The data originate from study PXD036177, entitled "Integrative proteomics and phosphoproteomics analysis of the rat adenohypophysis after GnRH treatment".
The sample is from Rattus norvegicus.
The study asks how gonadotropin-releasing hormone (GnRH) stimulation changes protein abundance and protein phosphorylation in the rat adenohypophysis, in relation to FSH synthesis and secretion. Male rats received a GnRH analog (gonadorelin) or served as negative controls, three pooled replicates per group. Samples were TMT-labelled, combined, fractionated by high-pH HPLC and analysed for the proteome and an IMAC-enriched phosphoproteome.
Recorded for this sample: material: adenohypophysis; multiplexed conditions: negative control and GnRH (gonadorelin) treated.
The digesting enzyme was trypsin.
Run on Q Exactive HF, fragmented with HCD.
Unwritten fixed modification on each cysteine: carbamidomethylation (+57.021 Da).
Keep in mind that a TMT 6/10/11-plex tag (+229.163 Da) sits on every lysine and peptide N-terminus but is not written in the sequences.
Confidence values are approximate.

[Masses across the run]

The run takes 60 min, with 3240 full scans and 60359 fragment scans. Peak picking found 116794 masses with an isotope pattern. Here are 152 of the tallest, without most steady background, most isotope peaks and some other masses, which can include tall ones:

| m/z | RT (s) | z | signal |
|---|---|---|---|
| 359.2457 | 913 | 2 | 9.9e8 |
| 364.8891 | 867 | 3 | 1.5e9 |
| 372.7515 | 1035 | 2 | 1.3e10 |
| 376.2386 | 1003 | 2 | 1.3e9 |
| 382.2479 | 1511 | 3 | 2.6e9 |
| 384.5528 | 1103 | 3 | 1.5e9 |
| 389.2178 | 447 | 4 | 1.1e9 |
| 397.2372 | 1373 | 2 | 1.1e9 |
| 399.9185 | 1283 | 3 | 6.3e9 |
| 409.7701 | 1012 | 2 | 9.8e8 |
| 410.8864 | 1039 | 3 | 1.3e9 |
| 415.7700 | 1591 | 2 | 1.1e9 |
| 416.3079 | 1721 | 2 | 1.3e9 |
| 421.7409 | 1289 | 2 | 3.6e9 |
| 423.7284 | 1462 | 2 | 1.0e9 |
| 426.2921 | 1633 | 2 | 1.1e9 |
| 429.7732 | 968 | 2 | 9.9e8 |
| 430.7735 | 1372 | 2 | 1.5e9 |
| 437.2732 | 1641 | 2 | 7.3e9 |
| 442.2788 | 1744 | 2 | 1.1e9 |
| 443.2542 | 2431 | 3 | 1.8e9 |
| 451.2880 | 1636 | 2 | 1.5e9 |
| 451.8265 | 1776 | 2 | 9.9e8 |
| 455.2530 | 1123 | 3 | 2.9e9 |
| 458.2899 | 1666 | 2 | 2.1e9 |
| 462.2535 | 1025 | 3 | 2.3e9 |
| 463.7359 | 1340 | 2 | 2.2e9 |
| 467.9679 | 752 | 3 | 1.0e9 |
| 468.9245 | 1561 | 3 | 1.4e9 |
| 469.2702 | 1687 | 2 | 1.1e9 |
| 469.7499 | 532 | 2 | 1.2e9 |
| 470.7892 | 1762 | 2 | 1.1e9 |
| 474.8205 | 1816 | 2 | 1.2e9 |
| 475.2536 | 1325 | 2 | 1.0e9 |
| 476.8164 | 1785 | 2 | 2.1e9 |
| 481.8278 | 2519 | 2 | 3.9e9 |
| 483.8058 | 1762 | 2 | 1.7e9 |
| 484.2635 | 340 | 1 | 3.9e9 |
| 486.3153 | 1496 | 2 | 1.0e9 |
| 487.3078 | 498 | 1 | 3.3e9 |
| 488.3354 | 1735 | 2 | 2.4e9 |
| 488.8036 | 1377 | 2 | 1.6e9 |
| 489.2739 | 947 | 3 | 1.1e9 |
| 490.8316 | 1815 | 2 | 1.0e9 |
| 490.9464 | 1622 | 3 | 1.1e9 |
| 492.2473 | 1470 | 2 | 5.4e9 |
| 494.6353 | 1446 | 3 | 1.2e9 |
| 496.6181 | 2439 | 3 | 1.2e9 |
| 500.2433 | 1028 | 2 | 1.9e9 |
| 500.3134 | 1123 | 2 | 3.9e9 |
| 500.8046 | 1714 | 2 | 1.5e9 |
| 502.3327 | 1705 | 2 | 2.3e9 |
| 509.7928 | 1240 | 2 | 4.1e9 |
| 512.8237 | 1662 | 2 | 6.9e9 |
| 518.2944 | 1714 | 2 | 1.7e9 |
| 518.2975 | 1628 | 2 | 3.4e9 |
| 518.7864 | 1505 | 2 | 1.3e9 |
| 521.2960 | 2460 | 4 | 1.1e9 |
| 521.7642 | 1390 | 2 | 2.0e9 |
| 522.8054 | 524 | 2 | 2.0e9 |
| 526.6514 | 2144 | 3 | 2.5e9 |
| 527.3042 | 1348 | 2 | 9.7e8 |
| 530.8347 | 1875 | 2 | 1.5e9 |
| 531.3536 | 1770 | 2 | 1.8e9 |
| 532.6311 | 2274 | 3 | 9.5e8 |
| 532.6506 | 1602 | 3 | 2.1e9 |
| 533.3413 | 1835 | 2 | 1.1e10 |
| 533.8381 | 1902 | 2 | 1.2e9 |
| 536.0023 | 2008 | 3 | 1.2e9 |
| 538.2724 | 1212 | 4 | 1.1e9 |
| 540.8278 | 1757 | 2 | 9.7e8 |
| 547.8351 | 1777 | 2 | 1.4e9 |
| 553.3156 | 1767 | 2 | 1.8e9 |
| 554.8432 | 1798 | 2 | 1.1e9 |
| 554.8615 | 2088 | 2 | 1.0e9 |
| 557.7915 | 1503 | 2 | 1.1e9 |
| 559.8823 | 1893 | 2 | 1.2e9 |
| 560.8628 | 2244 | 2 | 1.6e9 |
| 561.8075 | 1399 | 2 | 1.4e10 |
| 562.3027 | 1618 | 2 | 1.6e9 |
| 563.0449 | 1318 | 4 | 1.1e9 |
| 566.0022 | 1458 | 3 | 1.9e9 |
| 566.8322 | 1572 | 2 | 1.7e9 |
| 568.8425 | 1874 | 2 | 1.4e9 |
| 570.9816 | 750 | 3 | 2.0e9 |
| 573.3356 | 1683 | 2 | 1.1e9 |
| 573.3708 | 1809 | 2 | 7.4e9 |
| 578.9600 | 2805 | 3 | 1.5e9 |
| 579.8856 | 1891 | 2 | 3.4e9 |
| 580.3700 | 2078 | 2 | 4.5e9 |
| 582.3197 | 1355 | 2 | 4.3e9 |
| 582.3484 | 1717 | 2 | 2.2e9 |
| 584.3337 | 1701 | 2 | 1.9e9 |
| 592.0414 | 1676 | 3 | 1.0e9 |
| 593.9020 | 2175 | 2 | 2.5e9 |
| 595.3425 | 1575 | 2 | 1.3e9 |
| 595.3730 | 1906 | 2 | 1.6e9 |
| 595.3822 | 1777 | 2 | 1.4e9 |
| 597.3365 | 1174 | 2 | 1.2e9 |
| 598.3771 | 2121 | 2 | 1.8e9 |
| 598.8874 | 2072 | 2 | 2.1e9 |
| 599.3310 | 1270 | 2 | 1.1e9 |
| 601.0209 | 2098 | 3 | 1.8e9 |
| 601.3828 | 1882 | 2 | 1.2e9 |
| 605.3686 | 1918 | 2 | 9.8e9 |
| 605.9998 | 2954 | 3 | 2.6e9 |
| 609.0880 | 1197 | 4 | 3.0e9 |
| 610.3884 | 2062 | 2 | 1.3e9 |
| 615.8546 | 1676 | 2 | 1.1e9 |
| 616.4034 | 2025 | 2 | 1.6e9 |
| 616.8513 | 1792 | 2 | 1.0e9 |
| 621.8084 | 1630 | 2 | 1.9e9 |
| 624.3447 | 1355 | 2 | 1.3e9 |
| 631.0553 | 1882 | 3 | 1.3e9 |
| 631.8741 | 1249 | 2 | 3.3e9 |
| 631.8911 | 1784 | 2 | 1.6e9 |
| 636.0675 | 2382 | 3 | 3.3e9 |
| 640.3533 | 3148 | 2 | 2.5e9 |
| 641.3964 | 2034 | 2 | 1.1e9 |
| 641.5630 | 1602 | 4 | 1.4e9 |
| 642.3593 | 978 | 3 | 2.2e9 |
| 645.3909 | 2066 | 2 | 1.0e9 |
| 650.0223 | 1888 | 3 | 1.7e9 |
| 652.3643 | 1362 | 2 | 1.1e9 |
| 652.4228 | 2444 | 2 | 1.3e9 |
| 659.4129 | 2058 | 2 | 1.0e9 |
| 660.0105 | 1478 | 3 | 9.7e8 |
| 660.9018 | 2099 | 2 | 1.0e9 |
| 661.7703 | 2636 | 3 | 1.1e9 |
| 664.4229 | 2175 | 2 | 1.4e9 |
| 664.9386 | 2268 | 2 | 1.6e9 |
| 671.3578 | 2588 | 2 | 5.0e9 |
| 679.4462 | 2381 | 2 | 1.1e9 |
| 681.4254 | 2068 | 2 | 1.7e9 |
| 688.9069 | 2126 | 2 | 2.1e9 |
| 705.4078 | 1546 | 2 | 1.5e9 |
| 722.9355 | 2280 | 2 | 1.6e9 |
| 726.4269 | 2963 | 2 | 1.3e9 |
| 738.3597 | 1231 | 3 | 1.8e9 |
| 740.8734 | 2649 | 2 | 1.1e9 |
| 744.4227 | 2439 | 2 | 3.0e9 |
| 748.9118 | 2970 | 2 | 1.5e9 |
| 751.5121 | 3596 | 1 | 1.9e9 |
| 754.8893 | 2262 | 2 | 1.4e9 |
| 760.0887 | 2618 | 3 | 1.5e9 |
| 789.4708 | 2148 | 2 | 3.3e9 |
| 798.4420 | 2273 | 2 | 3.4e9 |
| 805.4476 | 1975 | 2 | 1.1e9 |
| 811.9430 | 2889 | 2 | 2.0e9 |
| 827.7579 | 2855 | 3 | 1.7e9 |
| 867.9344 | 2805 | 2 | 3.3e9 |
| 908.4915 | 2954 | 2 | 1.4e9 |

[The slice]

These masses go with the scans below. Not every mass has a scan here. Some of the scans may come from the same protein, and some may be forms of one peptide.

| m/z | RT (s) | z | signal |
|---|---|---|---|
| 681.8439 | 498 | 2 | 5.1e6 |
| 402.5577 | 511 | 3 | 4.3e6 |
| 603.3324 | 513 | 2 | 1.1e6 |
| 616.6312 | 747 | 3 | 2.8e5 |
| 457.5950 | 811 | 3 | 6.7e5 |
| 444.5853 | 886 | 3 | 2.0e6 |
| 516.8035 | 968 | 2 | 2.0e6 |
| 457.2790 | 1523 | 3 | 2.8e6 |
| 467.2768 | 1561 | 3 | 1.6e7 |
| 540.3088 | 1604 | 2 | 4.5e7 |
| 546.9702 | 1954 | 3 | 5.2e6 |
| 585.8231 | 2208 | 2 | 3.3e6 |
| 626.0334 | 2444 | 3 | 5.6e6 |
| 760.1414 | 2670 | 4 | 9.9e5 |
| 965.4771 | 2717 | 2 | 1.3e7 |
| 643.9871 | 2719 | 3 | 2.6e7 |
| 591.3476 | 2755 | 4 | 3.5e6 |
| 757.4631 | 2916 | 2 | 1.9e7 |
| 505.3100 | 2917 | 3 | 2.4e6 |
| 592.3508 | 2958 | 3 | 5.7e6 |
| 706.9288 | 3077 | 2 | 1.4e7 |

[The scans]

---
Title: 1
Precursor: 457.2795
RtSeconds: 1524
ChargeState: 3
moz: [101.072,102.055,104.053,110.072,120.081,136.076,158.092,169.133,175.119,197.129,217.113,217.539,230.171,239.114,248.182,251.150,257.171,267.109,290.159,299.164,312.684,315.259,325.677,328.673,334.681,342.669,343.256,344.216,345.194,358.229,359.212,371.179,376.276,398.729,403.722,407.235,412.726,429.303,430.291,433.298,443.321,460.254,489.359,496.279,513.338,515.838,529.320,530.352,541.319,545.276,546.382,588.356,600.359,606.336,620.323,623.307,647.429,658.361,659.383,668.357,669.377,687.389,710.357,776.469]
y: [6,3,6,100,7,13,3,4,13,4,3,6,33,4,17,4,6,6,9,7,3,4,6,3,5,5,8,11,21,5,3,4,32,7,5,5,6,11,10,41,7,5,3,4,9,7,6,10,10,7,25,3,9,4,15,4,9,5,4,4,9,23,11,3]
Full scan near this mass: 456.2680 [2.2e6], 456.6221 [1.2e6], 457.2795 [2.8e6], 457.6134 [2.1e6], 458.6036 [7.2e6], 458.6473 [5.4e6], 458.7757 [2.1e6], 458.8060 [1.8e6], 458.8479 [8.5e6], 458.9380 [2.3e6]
Peptide call: LGEASHLGK (high)
From: Zinc finger protein 609 (Zfp609, D4ACN4)
Fragment assignments: [(110.072, "imm. H"), (433.298, "y(2)"), (230.171, "intact tag"), (376.276, "y(1)"), (546.382, "y(3)"), (687.389, "b(5)"), (669.377, "b(5)-H2O"), (600.359, "b(4)"), (343.256, "b(1)"), (412.726, "b(6) 2+"), (529.320, "b(3)"), (403.722, "b(6)-H2O 2+"), (315.259, "a(1)"), (251.150, "internal HL"), (102.055, "imm. E")]

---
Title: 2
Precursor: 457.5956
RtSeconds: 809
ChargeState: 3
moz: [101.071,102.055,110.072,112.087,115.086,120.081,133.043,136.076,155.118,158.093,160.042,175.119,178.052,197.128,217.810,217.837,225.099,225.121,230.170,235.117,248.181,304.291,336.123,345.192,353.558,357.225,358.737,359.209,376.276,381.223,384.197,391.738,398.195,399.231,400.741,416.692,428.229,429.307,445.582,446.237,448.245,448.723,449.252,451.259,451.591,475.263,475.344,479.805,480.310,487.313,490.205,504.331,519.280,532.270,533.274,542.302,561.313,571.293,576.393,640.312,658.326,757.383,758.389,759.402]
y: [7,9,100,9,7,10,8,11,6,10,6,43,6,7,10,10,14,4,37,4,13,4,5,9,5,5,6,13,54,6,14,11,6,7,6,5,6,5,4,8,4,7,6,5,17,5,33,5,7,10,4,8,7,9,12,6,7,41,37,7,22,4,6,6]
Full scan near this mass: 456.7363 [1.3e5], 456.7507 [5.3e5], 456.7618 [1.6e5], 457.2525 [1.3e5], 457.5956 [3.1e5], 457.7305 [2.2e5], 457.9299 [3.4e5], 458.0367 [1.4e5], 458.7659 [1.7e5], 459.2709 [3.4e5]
Peptide call: EPDSHTVK (high)
From: KIF-binding protein (Kifbp, Q4G074)
Fragment assignments: [(110.072, "imm. H"), (376.276, "y(1)"), (571.293, "b(3)"), (576.393, "y(3)"), (230.170, "intact tag"), (475.344, "y(2)"), (658.326, "b(4)"), (451.591, "parent-H2O 3+"), (225.099, "internal SH"), (359.209, "b(1)"), (391.738, "y(5)-H2O 2+"), (102.055, "imm. E"), (448.723, "b(6) 2+"), (640.312, "b(4)-H2O"), (398.195, "b(5) 2+"), (449.252, "y(6)-H2O 2+"), (400.741, "y(5) 2+"), (357.225, "y(4) 2+")]

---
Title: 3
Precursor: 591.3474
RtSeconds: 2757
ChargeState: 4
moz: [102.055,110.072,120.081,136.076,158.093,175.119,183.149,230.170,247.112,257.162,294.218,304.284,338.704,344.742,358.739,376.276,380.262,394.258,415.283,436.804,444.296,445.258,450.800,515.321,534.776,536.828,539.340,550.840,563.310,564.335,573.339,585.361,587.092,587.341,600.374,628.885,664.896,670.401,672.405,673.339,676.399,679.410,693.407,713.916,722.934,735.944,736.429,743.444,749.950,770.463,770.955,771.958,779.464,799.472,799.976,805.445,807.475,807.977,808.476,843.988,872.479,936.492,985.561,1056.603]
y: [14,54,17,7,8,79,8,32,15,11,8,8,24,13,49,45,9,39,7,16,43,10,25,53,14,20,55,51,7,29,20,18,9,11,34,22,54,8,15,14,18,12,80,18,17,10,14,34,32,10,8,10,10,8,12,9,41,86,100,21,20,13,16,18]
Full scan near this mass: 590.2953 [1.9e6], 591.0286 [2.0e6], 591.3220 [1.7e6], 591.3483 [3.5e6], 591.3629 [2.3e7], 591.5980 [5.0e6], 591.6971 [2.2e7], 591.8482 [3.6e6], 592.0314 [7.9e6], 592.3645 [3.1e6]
Peptide call: KELENLATSLEHYK (high)
From: KIF-binding protein (Kifbp, Q4G074)
Fragment assignments: [(539.340, "y(2)"), (110.072, "imm. H"), (358.739, "b(2) 2+"), (376.276, "y(1)"), (230.170, "intact tag"), (338.704, "y(3) 2+"), (628.885, "b(7) 2+"), (843.988, "b(11) 2+"), (536.828, "b(5) 2+"), (713.916, "b(9)-H2O 2+"), (676.399, "y(3)"), (102.055, "imm. E"), (679.410, "b(8) 2+"), (587.341, "parent-NH3 4+ isotope"), (770.463, "b(10)-H2O 2+"), (779.464, "b(10) 2+"), (805.445, "y(4)"), (587.092, "parent-NH3 4+"), (670.401, "b(8)-H2O 2+"), (294.218, "b(1) 2+"), (770.955, "b(10)-NH3 2+"), (136.076, "imm. Y"), (415.283, "b(3) 2+")]
Probable second peptide in the scan: KEALEAVEGLVR/3 at m/z 591.36, with y(1) 175.119, y(4) 444.296, y(5) 573.339, y(6) 672.405, y(7) 743.444, y(8) 872.479, y(10) 1056.603

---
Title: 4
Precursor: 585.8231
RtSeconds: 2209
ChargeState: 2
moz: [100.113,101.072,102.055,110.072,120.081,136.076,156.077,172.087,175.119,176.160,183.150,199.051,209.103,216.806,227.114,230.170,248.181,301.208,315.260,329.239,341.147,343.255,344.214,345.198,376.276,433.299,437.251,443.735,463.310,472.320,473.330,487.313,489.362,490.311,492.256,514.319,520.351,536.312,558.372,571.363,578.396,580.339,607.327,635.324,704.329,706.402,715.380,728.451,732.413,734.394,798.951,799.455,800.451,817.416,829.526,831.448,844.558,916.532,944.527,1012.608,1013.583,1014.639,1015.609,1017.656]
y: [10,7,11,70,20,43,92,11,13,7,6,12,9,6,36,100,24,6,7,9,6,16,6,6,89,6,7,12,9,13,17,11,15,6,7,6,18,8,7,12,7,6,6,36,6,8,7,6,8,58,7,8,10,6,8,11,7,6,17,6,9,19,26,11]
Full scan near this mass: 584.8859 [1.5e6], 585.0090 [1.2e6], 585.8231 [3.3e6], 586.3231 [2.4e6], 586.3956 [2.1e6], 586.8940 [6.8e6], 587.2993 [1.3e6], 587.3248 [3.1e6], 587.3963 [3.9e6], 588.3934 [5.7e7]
Peptide call: FEEVPIAH (fairly high)
From: Mitochondrial ribosomal protein S11 (Mrps11, D4A040)
Fragment assignments: [(230.170, "intact tag"), (156.077, "y(1)"), (110.072, "imm. H"), (734.394, "b(4)"), (635.324, "b(3)"), (227.114, "y(2)"), (120.081, "imm. F"), (944.527, "b(6)"), (102.055, "imm. E"), (831.448, "b(5)"), (209.103, "y(2)-H2O"), (706.402, "a(4)"), (437.251, "y(4)"), (607.327, "a(3)"), (916.532, "a(6)")]

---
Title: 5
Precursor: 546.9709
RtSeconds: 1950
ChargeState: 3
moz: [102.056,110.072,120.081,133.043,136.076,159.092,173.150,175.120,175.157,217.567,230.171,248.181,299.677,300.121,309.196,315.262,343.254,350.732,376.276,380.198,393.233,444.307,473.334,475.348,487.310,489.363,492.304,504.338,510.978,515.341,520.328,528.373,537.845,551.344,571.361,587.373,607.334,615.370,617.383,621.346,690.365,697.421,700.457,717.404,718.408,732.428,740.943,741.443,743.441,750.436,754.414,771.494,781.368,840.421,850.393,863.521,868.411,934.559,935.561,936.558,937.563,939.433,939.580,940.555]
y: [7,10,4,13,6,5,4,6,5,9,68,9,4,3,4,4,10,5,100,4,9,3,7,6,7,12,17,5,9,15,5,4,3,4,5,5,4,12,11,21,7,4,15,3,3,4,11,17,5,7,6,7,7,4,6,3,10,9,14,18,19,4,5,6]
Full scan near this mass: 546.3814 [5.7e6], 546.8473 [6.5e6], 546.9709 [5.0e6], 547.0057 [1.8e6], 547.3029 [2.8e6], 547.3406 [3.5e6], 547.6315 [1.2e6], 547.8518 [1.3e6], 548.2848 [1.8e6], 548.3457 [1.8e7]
Peptide call: YVECSALT(-h2o)QK (fairly high)
From: Cell division control protein 42 homolog (Cdc42, Q8CFN2) (or a close relative)
Fragment assignments: [(376.276, "y(1)"), (230.171, "intact tag"), (621.346, "b(3)"), (492.304, "b(2)"), (700.457, "y(4)"), (133.043, "imm. C(cam)"), (868.411, "b(5)"), (393.233, "b(1)"), (102.056, "imm. E"), (487.310, "y(2)-NH3"), (781.368, "b(4)"), (771.494, "y(5)"), (136.076, "imm. Y"), (850.393, "b(5)-H2O"), (350.732, "y(4) 2+"), (504.338, "y(2)"), (587.373, "y(3)"), (939.433, "b(6)")]

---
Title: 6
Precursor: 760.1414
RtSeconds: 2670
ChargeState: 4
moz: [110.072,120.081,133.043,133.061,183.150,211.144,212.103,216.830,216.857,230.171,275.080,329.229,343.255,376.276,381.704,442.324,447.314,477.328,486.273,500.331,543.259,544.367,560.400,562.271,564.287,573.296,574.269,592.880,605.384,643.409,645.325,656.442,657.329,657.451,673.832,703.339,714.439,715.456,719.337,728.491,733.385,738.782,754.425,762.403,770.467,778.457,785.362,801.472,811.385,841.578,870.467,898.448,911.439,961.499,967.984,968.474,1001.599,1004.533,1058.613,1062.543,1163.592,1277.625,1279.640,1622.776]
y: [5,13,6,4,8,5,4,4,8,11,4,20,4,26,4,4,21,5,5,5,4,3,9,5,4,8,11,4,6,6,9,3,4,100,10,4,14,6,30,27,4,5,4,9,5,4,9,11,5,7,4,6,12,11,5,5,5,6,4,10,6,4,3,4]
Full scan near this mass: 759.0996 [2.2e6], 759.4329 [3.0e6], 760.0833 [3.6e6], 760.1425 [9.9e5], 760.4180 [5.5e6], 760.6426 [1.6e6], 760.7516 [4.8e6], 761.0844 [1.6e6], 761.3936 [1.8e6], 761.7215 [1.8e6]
Peptide call: GLTM(ox)GGLEVISITDNTPVPHN(deam)GCRPR (medium) / GLTM(ox)GGLEVISITDN(deam)TPVPHNGCRPR (very low)
From: Mitochondrial ribosomal protein S11 (Mrps11, D4A040)
Fragment assignments (top candidate): [(911.439, "y(16) 2+"), (230.171, "intact tag"), (762.403, "b(6)"), (645.325, "y(5)"), (1004.533, "b(8)"), (133.043, "imm. C(cam)"), (811.385, "y(14) 2+"), (967.984, "y(17) 2+"), (110.072, "imm. H"), (703.339, "y(12) 2+")]

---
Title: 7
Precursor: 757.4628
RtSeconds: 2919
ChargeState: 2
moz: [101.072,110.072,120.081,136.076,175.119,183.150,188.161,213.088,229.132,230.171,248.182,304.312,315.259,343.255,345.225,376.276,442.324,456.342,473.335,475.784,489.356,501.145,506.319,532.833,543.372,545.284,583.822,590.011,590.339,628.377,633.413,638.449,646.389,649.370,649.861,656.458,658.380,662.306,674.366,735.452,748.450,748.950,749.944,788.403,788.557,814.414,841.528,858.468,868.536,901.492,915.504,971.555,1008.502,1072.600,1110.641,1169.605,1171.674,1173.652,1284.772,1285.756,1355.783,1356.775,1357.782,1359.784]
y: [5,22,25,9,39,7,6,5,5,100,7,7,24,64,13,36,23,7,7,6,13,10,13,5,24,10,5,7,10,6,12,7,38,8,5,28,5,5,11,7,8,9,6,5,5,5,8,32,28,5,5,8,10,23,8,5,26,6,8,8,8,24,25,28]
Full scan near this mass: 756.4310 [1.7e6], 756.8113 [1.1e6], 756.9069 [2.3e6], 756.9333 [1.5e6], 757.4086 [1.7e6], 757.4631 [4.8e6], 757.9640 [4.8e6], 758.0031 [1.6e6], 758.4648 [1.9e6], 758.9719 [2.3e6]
Peptide call: LVTLPDITSVAR (high)
From: Serine dehydratase-like (Sdsl, A0A6N3IN21)
Fragment assignments: [(230.171, "intact tag"), (343.255, "b(1)"), (175.119, "y(1)"), (646.389, "y(6)"), (858.468, "y(8)"), (868.536, "b(6)"), (656.458, "b(4)"), (1171.674, "y(11)"), (315.259, "a(1)"), (543.372, "b(3)"), (1072.600, "y(10)"), (442.324, "b(2)"), (345.225, "y(3)"), (748.950, "parent-NH3 2+"), (971.555, "y(9)"), (748.450, "parent-H2O 2+"), (638.449, "b(4)-H2O"), (628.377, "y(6)-H2O"), (213.088, "internal PD"), (229.132, "y(2)-NH3")]

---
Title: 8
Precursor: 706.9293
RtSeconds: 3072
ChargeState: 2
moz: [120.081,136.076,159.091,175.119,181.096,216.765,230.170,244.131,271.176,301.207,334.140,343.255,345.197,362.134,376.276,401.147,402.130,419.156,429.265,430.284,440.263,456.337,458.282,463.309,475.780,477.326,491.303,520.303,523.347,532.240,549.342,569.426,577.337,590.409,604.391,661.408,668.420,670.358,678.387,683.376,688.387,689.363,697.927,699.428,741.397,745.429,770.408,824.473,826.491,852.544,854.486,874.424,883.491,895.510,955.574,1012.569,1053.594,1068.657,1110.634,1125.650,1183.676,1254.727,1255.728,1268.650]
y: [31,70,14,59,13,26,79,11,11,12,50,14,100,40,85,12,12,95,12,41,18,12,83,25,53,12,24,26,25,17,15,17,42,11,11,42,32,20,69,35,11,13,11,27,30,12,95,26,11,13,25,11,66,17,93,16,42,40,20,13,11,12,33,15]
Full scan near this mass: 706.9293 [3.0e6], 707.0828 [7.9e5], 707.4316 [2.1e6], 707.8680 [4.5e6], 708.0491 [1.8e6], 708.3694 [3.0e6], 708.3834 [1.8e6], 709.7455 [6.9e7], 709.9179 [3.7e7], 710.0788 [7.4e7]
Peptide call: DIPIWGTLIR (high)
From: Lysophosphatidylcholine acyltransferase 1 (Lpcat1, Q1HAQ0)
Fragment assignments: [(345.197, "b(1)"), (955.574, "y(8)"), (458.282, "b(2)"), (230.170, "intact tag"), (175.119, "y(1)"), (430.284, "a(2)"), (1068.657, "y(9)"), (668.420, "b(4)"), (1012.569, "b(7)"), (159.091, "imm. W"), (1125.650, "b(8)"), (745.429, "y(6)"), (697.927, "parent-H2O 2+"), (271.176, "y(2)-NH3")]

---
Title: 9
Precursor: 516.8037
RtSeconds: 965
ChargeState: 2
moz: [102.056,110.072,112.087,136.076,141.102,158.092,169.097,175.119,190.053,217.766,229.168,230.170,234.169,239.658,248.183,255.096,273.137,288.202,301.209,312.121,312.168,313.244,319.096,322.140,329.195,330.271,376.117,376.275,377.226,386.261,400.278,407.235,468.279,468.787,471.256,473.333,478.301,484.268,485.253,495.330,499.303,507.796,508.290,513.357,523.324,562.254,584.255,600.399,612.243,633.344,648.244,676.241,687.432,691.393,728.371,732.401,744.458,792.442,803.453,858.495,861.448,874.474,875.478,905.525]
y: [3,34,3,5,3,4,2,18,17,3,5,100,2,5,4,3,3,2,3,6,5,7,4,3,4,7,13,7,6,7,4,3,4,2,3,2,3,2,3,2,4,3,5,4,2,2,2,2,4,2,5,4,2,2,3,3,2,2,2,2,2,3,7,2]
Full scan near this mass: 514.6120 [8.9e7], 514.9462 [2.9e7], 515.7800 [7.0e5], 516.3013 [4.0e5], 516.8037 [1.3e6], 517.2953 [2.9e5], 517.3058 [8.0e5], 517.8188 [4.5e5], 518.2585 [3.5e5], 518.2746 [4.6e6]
Peptide call: AVLSSGNR (fairly high)
From: RING-type E3 ubiquitin transferase (Rlim, F7EY25)
Fragment assignments: [(230.170, "intact tag"), (175.119, "y(1)"), (508.290, "parent-NH3 2+"), (158.092, "y(1)-NH3"), (513.357, "b(3)"), (400.278, "b(2)"), (507.796, "parent-H2O 2+"), (301.209, "b(1)"), (112.087, "imm. R-NH3"), (732.401, "y(7)"), (858.495, "b(7)"), (633.344, "y(6)"), (600.399, "b(4)"), (744.458, "b(6)"), (687.432, "b(5)")]

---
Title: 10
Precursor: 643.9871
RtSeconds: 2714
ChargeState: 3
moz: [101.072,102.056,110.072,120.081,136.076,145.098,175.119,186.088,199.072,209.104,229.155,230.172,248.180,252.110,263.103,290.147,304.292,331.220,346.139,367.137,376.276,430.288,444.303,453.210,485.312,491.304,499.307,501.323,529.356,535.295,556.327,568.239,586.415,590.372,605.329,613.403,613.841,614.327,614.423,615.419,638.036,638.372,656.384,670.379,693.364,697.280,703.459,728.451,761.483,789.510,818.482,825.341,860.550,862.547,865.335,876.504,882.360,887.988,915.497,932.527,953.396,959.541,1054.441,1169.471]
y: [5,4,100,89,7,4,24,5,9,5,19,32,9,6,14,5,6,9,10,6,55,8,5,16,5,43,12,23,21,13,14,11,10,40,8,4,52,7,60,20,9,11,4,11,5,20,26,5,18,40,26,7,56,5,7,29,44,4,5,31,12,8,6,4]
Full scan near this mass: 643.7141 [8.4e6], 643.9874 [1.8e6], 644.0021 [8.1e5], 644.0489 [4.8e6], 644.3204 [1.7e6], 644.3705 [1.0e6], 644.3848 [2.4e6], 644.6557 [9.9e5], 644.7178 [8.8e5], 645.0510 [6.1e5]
Peptide call: TLGLFDTAGQEDYDR (high)
From: Cell division control protein 42 homolog (Cdc42, Q8CFN2)
Fragment assignments: [(120.081, "imm. F"), (882.360, "y(7)"), (230.172, "intact tag"), (876.504, "b(6)"), (175.119, "y(1)"), (501.323, "b(3)"), (697.280, "y(5)"), (761.483, "b(5)"), (453.210, "y(3)"), (953.396, "y(8)"), (568.239, "y(4)"), (331.220, "b(1)"), (959.541, "b(7)-H2O"), (825.341, "y(6)"), (136.076, "imm. Y"), (865.335, "y(7)-NH3"), (1054.441, "y(9)"), (290.147, "y(2)"), (444.303, "b(2)"), (101.072, "imm. Q"), (1169.471, "y(10)"), (102.056, "imm. E")]

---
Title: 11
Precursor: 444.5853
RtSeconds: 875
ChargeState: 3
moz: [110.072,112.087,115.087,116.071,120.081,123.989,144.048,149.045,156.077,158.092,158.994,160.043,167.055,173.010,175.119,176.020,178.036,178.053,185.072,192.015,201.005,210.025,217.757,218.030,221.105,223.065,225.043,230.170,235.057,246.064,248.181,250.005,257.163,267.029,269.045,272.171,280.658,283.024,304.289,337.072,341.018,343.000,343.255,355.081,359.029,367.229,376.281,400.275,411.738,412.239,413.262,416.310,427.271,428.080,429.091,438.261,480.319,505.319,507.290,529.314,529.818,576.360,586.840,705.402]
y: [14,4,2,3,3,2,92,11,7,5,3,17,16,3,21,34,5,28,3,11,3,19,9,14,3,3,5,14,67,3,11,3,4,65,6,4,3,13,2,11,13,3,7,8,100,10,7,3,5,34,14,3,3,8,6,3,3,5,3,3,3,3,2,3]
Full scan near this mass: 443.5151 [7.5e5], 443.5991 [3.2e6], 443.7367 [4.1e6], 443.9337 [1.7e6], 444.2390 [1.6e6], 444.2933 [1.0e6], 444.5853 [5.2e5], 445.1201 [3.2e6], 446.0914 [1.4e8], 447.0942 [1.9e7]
Peptide call: HLM(ox)EAEK (fairly high)
From: a variant or close relative of Solute carrier family 12 member 7 (Slc12a7, Q5RK27)
Fragment assignments: [(110.072, "imm. H"), (230.170, "intact tag"), (367.229, "b(1)"), (376.281, "y(1)"), (505.319, "y(2)"), (480.319, "b(2)"), (576.360, "y(3)"), (705.402, "y(4)")]

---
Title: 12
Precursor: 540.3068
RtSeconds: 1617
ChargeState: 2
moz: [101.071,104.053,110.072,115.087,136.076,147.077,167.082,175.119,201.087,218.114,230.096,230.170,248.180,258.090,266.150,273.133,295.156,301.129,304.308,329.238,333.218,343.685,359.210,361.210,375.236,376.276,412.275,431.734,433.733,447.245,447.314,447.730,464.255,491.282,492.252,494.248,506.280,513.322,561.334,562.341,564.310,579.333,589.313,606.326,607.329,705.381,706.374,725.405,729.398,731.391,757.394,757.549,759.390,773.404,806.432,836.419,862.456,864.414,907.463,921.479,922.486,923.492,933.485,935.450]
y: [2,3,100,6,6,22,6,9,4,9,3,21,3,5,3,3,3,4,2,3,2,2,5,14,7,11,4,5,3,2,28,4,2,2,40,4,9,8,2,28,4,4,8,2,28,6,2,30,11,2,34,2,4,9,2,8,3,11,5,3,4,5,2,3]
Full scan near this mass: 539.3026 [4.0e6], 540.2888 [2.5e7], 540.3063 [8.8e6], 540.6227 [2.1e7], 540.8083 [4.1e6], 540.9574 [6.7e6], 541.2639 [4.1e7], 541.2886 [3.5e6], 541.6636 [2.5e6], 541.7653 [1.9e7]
Peptide call: NFVDTVR (very low)
From: Solute carrier family 12 member 7 (Slc12a7, Q5RK27), if the peptide is right
Fragment assignments: [(230.170, "intact tag"), (175.119, "y(1)"), (375.236, "y(3)"), (705.381, "b(4)"), (806.432, "b(5)"), (491.282, "b(2)")]

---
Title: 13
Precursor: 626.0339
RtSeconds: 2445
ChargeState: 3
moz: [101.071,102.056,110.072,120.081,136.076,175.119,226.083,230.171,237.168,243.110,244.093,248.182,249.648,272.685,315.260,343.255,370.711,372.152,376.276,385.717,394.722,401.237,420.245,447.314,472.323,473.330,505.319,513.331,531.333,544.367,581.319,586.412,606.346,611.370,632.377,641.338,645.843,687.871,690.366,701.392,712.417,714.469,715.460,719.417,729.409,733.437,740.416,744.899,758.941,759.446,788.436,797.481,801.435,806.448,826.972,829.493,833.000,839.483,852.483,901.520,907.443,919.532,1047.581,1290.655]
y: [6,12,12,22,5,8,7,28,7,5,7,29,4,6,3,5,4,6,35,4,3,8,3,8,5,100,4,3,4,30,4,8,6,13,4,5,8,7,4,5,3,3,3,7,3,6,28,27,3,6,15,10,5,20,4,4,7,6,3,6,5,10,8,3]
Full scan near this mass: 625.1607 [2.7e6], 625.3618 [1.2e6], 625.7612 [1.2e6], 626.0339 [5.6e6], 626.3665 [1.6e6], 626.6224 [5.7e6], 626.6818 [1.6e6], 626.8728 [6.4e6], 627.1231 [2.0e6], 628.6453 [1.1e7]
Peptide call: TLSTSSIQNEIPK (high)
From: Uncharacterized protein RGD1305162_predicted (Fam76a, A6ISV3)
Fragment assignments: [(473.330, "y(2)"), (376.276, "y(1)"), (230.171, "intact tag"), (806.448, "b(6)"), (788.436, "b(6)-H2O"), (102.056, "imm. E"), (919.532, "b(7)"), (1047.581, "b(8)"), (586.412, "y(3)"), (237.168, "y(2) 2+"), (719.417, "b(5)"), (101.071, "imm. Q"), (372.152, "internal QNE"), (901.520, "b(7)-H2O"), (701.392, "b(5)-H2O"), (829.493, "y(5)"), (632.377, "b(4)"), (531.333, "b(3)"), (715.460, "y(4)"), (1290.655, "b(10)"), (513.331, "b(3)-H2O")]

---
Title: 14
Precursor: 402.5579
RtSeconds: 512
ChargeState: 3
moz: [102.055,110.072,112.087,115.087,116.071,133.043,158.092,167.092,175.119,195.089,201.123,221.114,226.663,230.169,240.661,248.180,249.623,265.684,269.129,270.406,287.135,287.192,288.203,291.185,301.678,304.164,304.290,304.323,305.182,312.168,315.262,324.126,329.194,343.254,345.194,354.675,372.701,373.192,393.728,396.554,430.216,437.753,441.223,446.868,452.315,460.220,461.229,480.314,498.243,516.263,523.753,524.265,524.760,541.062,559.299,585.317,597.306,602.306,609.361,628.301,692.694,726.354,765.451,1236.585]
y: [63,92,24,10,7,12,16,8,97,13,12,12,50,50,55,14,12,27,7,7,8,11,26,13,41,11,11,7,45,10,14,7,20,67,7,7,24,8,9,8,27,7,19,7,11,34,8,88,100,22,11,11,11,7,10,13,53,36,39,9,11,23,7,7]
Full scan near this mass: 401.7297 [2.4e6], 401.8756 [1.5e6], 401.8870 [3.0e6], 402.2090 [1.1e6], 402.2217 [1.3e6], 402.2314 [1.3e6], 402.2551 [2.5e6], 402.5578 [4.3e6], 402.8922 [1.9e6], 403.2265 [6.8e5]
Peptide call: LHEVGHER (high)
From: PTPRF interacting protein alpha 1 (Ppfia1, A0A0G2K3L9)
Fragment assignments: [(498.243, "y(4)"), (175.119, "y(1)"), (110.072, "imm. H"), (480.314, "b(2)"), (343.254, "b(1)"), (102.055, "imm. E"), (240.661, "b(2) 2+"), (597.306, "y(5)"), (230.169, "intact tag"), (305.182, "b(3) 2+"), (609.361, "b(3)"), (112.087, "imm. R-NH3"), (726.354, "y(6)"), (441.223, "y(3)"), (158.092, "y(1)-NH3"), (315.262, "a(1)"), (195.089, "internal GH"), (221.114, "y(3) 2+"), (249.623, "y(4) 2+"), (304.164, "y(2)"), (452.315, "a(2)"), (287.135, "y(2)-NH3"), (396.554, "parent-H2O 3+"), (167.092, "internal GH-CO"), (354.675, "y(6)-H2O 2+"), (765.451, "b(5)")]

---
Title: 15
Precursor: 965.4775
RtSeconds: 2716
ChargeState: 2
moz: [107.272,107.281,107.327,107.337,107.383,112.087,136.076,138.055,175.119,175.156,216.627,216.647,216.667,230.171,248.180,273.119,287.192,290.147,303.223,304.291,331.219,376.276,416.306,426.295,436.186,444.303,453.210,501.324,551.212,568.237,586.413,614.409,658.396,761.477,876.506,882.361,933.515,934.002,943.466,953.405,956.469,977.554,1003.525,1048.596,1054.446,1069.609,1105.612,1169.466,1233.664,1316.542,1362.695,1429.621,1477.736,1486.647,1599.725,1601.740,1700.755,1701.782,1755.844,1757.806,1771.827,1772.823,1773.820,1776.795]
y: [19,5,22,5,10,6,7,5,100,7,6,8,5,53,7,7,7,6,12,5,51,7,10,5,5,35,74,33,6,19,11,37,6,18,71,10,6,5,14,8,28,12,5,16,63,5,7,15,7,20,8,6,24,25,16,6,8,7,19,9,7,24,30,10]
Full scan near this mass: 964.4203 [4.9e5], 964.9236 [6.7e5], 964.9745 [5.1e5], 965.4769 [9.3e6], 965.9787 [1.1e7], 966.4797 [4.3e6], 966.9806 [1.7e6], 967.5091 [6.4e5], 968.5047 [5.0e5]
Same neutral mass as scan 10, at another charge and at about the same time. The peaks in common include scan 10's y(1), y(2), y(3), y(4), y(7), y(8), y(9) and y(10).
Peptide call: TLGLFDTAGQEDYDR (high)
From: Cell division control protein 42 homolog (Cdc42, Q8CFN2)
Fragment assignments: [(175.119, "y(1)"), (453.210, "y(3)"), (876.506, "b(6)"), (1054.446, "y(9)"), (230.171, "intact tag"), (331.219, "b(1)"), (614.409, "b(4)"), (444.303, "b(2)"), (501.324, "b(3)"), (956.469, "parent-H2O 2+"), (1486.647, "y(13)"), (1477.736, "b(12)"), (1316.542, "y(11)"), (1755.844, "b(14)"), (568.237, "y(4)"), (761.477, "b(5)"), (1599.725, "y(14)"), (1048.596, "b(8)"), (1169.466, "y(10)"), (977.554, "b(7)"), (303.223, "a(1)"), (586.413, "a(4)"), (882.361, "y(7)"), (416.306, "a(2)"), (953.405, "y(8)"), (136.076, "imm. Y"), (273.119, "y(2)-NH3"), (1105.612, "b(9)"), (1233.664, "b(10)"), (1429.621, "y(12)"), (112.087, "imm. R-NH3"), (551.212, "y(4)-NH3"), (290.147, "y(2)"), (426.295, "b(2)-H2O"), (436.186, "y(3)-NH3")]

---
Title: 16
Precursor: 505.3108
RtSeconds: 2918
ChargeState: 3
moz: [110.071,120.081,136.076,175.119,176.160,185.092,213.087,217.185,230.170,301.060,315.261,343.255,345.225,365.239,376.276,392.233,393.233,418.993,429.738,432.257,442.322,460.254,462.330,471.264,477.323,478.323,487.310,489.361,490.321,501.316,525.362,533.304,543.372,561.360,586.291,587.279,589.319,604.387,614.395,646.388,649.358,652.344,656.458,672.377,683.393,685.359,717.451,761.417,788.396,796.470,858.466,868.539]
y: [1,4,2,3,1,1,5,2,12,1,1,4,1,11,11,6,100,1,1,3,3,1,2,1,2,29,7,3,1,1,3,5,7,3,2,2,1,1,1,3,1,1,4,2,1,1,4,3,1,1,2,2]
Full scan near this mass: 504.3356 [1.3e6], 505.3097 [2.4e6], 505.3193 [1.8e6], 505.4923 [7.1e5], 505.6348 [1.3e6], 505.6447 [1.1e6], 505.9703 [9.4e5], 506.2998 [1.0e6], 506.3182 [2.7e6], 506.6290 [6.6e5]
The same neutral mass as scan 7, at another charge and at about the same time. The peaks in common include scan 7's b(2), b(3), b(4), b(6), y(1), y(3), y(6) and y(8).
Peptide call: LVTLPDITSVAR (high)
From: Serine dehydratase-like (Sdsl, A0A6N3IN21)
Fragment assignments: [(230.170, "intact tag"), (543.372, "b(3)"), (533.304, "y(5)"), (343.255, "b(1)"), (656.458, "b(4)"), (761.417, "y(7)"), (175.119, "y(1)"), (646.388, "y(6)"), (442.322, "b(2)"), (525.362, "b(3)-H2O"), (432.257, "y(4)"), (858.466, "y(8)"), (868.539, "b(6)"), (315.261, "a(1)"), (429.738, "y(8) 2+"), (345.225, "y(3)")]

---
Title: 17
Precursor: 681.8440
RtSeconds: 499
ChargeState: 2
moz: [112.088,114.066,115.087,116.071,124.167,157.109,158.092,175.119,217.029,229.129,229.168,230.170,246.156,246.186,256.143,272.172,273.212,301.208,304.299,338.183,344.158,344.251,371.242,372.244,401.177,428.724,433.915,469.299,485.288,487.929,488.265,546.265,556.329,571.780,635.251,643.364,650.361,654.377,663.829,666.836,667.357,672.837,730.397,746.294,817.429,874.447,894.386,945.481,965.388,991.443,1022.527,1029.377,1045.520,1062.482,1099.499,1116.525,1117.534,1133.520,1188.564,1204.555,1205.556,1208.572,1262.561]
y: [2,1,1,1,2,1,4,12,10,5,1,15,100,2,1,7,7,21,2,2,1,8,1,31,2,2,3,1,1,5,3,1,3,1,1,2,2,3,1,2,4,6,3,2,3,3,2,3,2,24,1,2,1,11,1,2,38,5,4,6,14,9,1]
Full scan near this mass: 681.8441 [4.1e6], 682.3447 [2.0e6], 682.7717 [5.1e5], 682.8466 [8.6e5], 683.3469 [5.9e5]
Peptide call: AAPSSSSGAGDAR (high)
From: Lysophosphatidylcholine acyltransferase 1 (Lpcat1, Q1HAQ0)
Fragment assignments: [(246.156, "y(2)"), (1117.534, "b(11)"), (372.244, "b(2)"), (991.443, "y(11)"), (301.208, "b(1)"), (230.170, "intact tag"), (175.119, "y(1)"), (1062.482, "y(12)"), (344.251, "a(2)"), (273.212, "a(1)"), (672.837, "parent-H2O 2+"), (229.129, "y(2)-NH3"), (158.092, "y(1)-NH3"), (1188.564, "b(12)"), (945.481, "b(9)"), (730.397, "b(6)"), (556.329, "b(4)"), (817.429, "b(7)"), (874.447, "b(8)"), (643.364, "b(5)"), (112.088, "imm. R-NH3"), (894.386, "y(10)"), (401.177, "y(4)-NH3"), (157.109, "y(1)-H2O"), (546.265, "y(6)"), (344.158, "y(3)-NH3"), (469.299, "b(3)")]

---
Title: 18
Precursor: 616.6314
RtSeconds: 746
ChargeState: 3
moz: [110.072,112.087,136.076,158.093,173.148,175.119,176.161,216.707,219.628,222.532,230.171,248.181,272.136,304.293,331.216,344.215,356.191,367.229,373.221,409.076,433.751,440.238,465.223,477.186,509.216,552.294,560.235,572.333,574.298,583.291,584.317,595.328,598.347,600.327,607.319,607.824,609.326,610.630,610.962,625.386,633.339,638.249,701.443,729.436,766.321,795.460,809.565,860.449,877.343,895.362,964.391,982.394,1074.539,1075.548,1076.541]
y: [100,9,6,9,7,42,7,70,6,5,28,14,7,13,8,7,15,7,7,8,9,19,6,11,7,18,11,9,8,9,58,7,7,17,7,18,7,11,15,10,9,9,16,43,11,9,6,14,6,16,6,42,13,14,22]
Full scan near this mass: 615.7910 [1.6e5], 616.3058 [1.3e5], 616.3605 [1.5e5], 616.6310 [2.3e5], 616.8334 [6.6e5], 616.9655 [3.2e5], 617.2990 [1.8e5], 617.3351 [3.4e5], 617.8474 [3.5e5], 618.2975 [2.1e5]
Peptide call: TPTSLHSEQESCSR (high)
From: Transient receptor potential cation channel subfamily M member 7 (Trpm7, Q925B3)
Fragment assignments: [(110.072, "imm. H"), (729.436, "b(5)"), (175.119, "y(1)"), (982.394, "y(8)"), (230.171, "intact tag"), (895.362, "y(7)"), (701.443, "a(5)"), (610.962, "parent-NH3 3+"), (766.321, "y(6)"), (610.630, "parent-H2O 3+"), (560.235, "y(9) 2+"), (158.093, "y(1)-NH3"), (112.087, "imm. R-NH3"), (433.751, "b(6) 2+"), (331.216, "b(1)"), (509.216, "y(4)"), (598.347, "b(4)-H2O"), (877.343, "y(7)-H2O"), (964.391, "y(8)-H2O")]

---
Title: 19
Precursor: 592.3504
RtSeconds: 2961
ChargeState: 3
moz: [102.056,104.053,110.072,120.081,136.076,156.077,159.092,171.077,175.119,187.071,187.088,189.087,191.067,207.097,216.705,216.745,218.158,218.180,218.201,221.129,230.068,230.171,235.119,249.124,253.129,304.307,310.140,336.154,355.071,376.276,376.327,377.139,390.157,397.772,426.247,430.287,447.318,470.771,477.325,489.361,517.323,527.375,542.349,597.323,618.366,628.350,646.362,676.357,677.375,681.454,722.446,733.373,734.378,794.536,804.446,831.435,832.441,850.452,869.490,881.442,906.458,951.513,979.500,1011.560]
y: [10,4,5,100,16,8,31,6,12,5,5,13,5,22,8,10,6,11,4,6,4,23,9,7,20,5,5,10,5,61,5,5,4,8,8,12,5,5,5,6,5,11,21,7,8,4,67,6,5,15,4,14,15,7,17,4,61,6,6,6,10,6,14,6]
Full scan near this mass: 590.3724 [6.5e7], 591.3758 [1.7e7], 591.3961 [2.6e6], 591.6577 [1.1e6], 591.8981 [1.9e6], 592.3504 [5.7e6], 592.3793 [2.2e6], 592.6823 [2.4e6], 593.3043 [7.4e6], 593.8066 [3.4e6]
Peptide call: QALPTEAAILTLAPH (low)
From: Lysophosphatidylcholine acyltransferase 1 (Lpcat1, Q1HAQ0), if the peptide is right
Fragment assignments: [(230.171, "intact tag"), (542.349, "b(3)"), (253.129, "y(2)"), (102.056, "imm. E"), (235.119, "y(2)-H2O"), (156.077, "y(1)"), (1011.560, "b(8)"), (869.490, "b(6)"), (110.072, "imm. H"), (722.446, "b(5)-H2O")]

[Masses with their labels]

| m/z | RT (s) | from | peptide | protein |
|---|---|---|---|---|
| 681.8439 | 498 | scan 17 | AAPSSSSGAGDAR | Lpcat1 |
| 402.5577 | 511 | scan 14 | LHEVGHER | Ppfia1 |
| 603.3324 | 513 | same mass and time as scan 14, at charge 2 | LHEVGHER | Ppfia1 |
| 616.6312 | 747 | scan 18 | TPTSLHSEQESCSR | Trpm7 |
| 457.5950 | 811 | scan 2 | EPDSHTVK | Kifbp |
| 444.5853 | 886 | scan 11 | HLM(ox)EAEK | a variant or close relative of Slc12a7 |
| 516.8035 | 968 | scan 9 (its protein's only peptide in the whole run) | AVLSSGNR | Rlim (rests on one peptide) |
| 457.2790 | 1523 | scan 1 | LGEASHLGK | Zfp609 |
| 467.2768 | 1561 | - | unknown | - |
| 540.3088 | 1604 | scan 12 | NFVDTVR (only a guess) | Slc12a7, if the peptide is right |
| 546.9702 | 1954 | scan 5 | YVECSALT(-h2o)QK | Cdc42 (or a close relative) |
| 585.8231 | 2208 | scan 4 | FEEVPIAH | Mrps11 |
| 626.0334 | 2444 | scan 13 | TLSTSSIQNEIPK | Fam76a |
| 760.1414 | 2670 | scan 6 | GLTM(ox)GGLEVISITDNTPVPHN(deam)GCRPR (site uncertain) | Mrps11 |
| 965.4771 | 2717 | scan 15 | TLGLFDTAGQEDYDR | Cdc42 |
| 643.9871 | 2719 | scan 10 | TLGLFDTAGQEDYDR | Cdc42 |
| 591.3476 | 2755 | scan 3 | KELENLATSLEHYK | Kifbp |
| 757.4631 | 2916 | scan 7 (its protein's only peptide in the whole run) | LVTLPDITSVAR | Sdsl (rests on one peptide) |
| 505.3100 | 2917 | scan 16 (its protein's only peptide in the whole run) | LVTLPDITSVAR | Sdsl (rests on one peptide) |
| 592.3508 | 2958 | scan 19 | QALPTEAAILTLAPH (only a guess) | Lpcat1, if the peptide is right |
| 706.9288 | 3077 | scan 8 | DIPIWGTLIR | Lpcat1 |

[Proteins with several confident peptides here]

- Scans 2 and 3: 2 peptides of KIF-binding protein (Kifbp, Q4G074). These scans cover residues 493-500 and 560-573 of its 617 residues.
- Scans 4 and 6: 2 peptides of Mitochondrial ribosomal protein S11 (Mrps11, D4A040). These scans cover residues 129-136 and 213-238 of its 243 residues.
- Scans 5, 10 and 15: 2 peptides of Cell division control protein 42 homolog (Cdc42, Q8CFN2). These scans cover residues 52-66 and 154-163 of its 191 residues. 1 of the peptides could also come from a close relative.
- Scans 8 and 17: 2 peptides of Lysophosphatidylcholine acyltransferase 1 (Lpcat1, Q1HAQ0). These scans cover residues 10-22 and 159-168 of its 534 residues. Scan 19 may belong here too.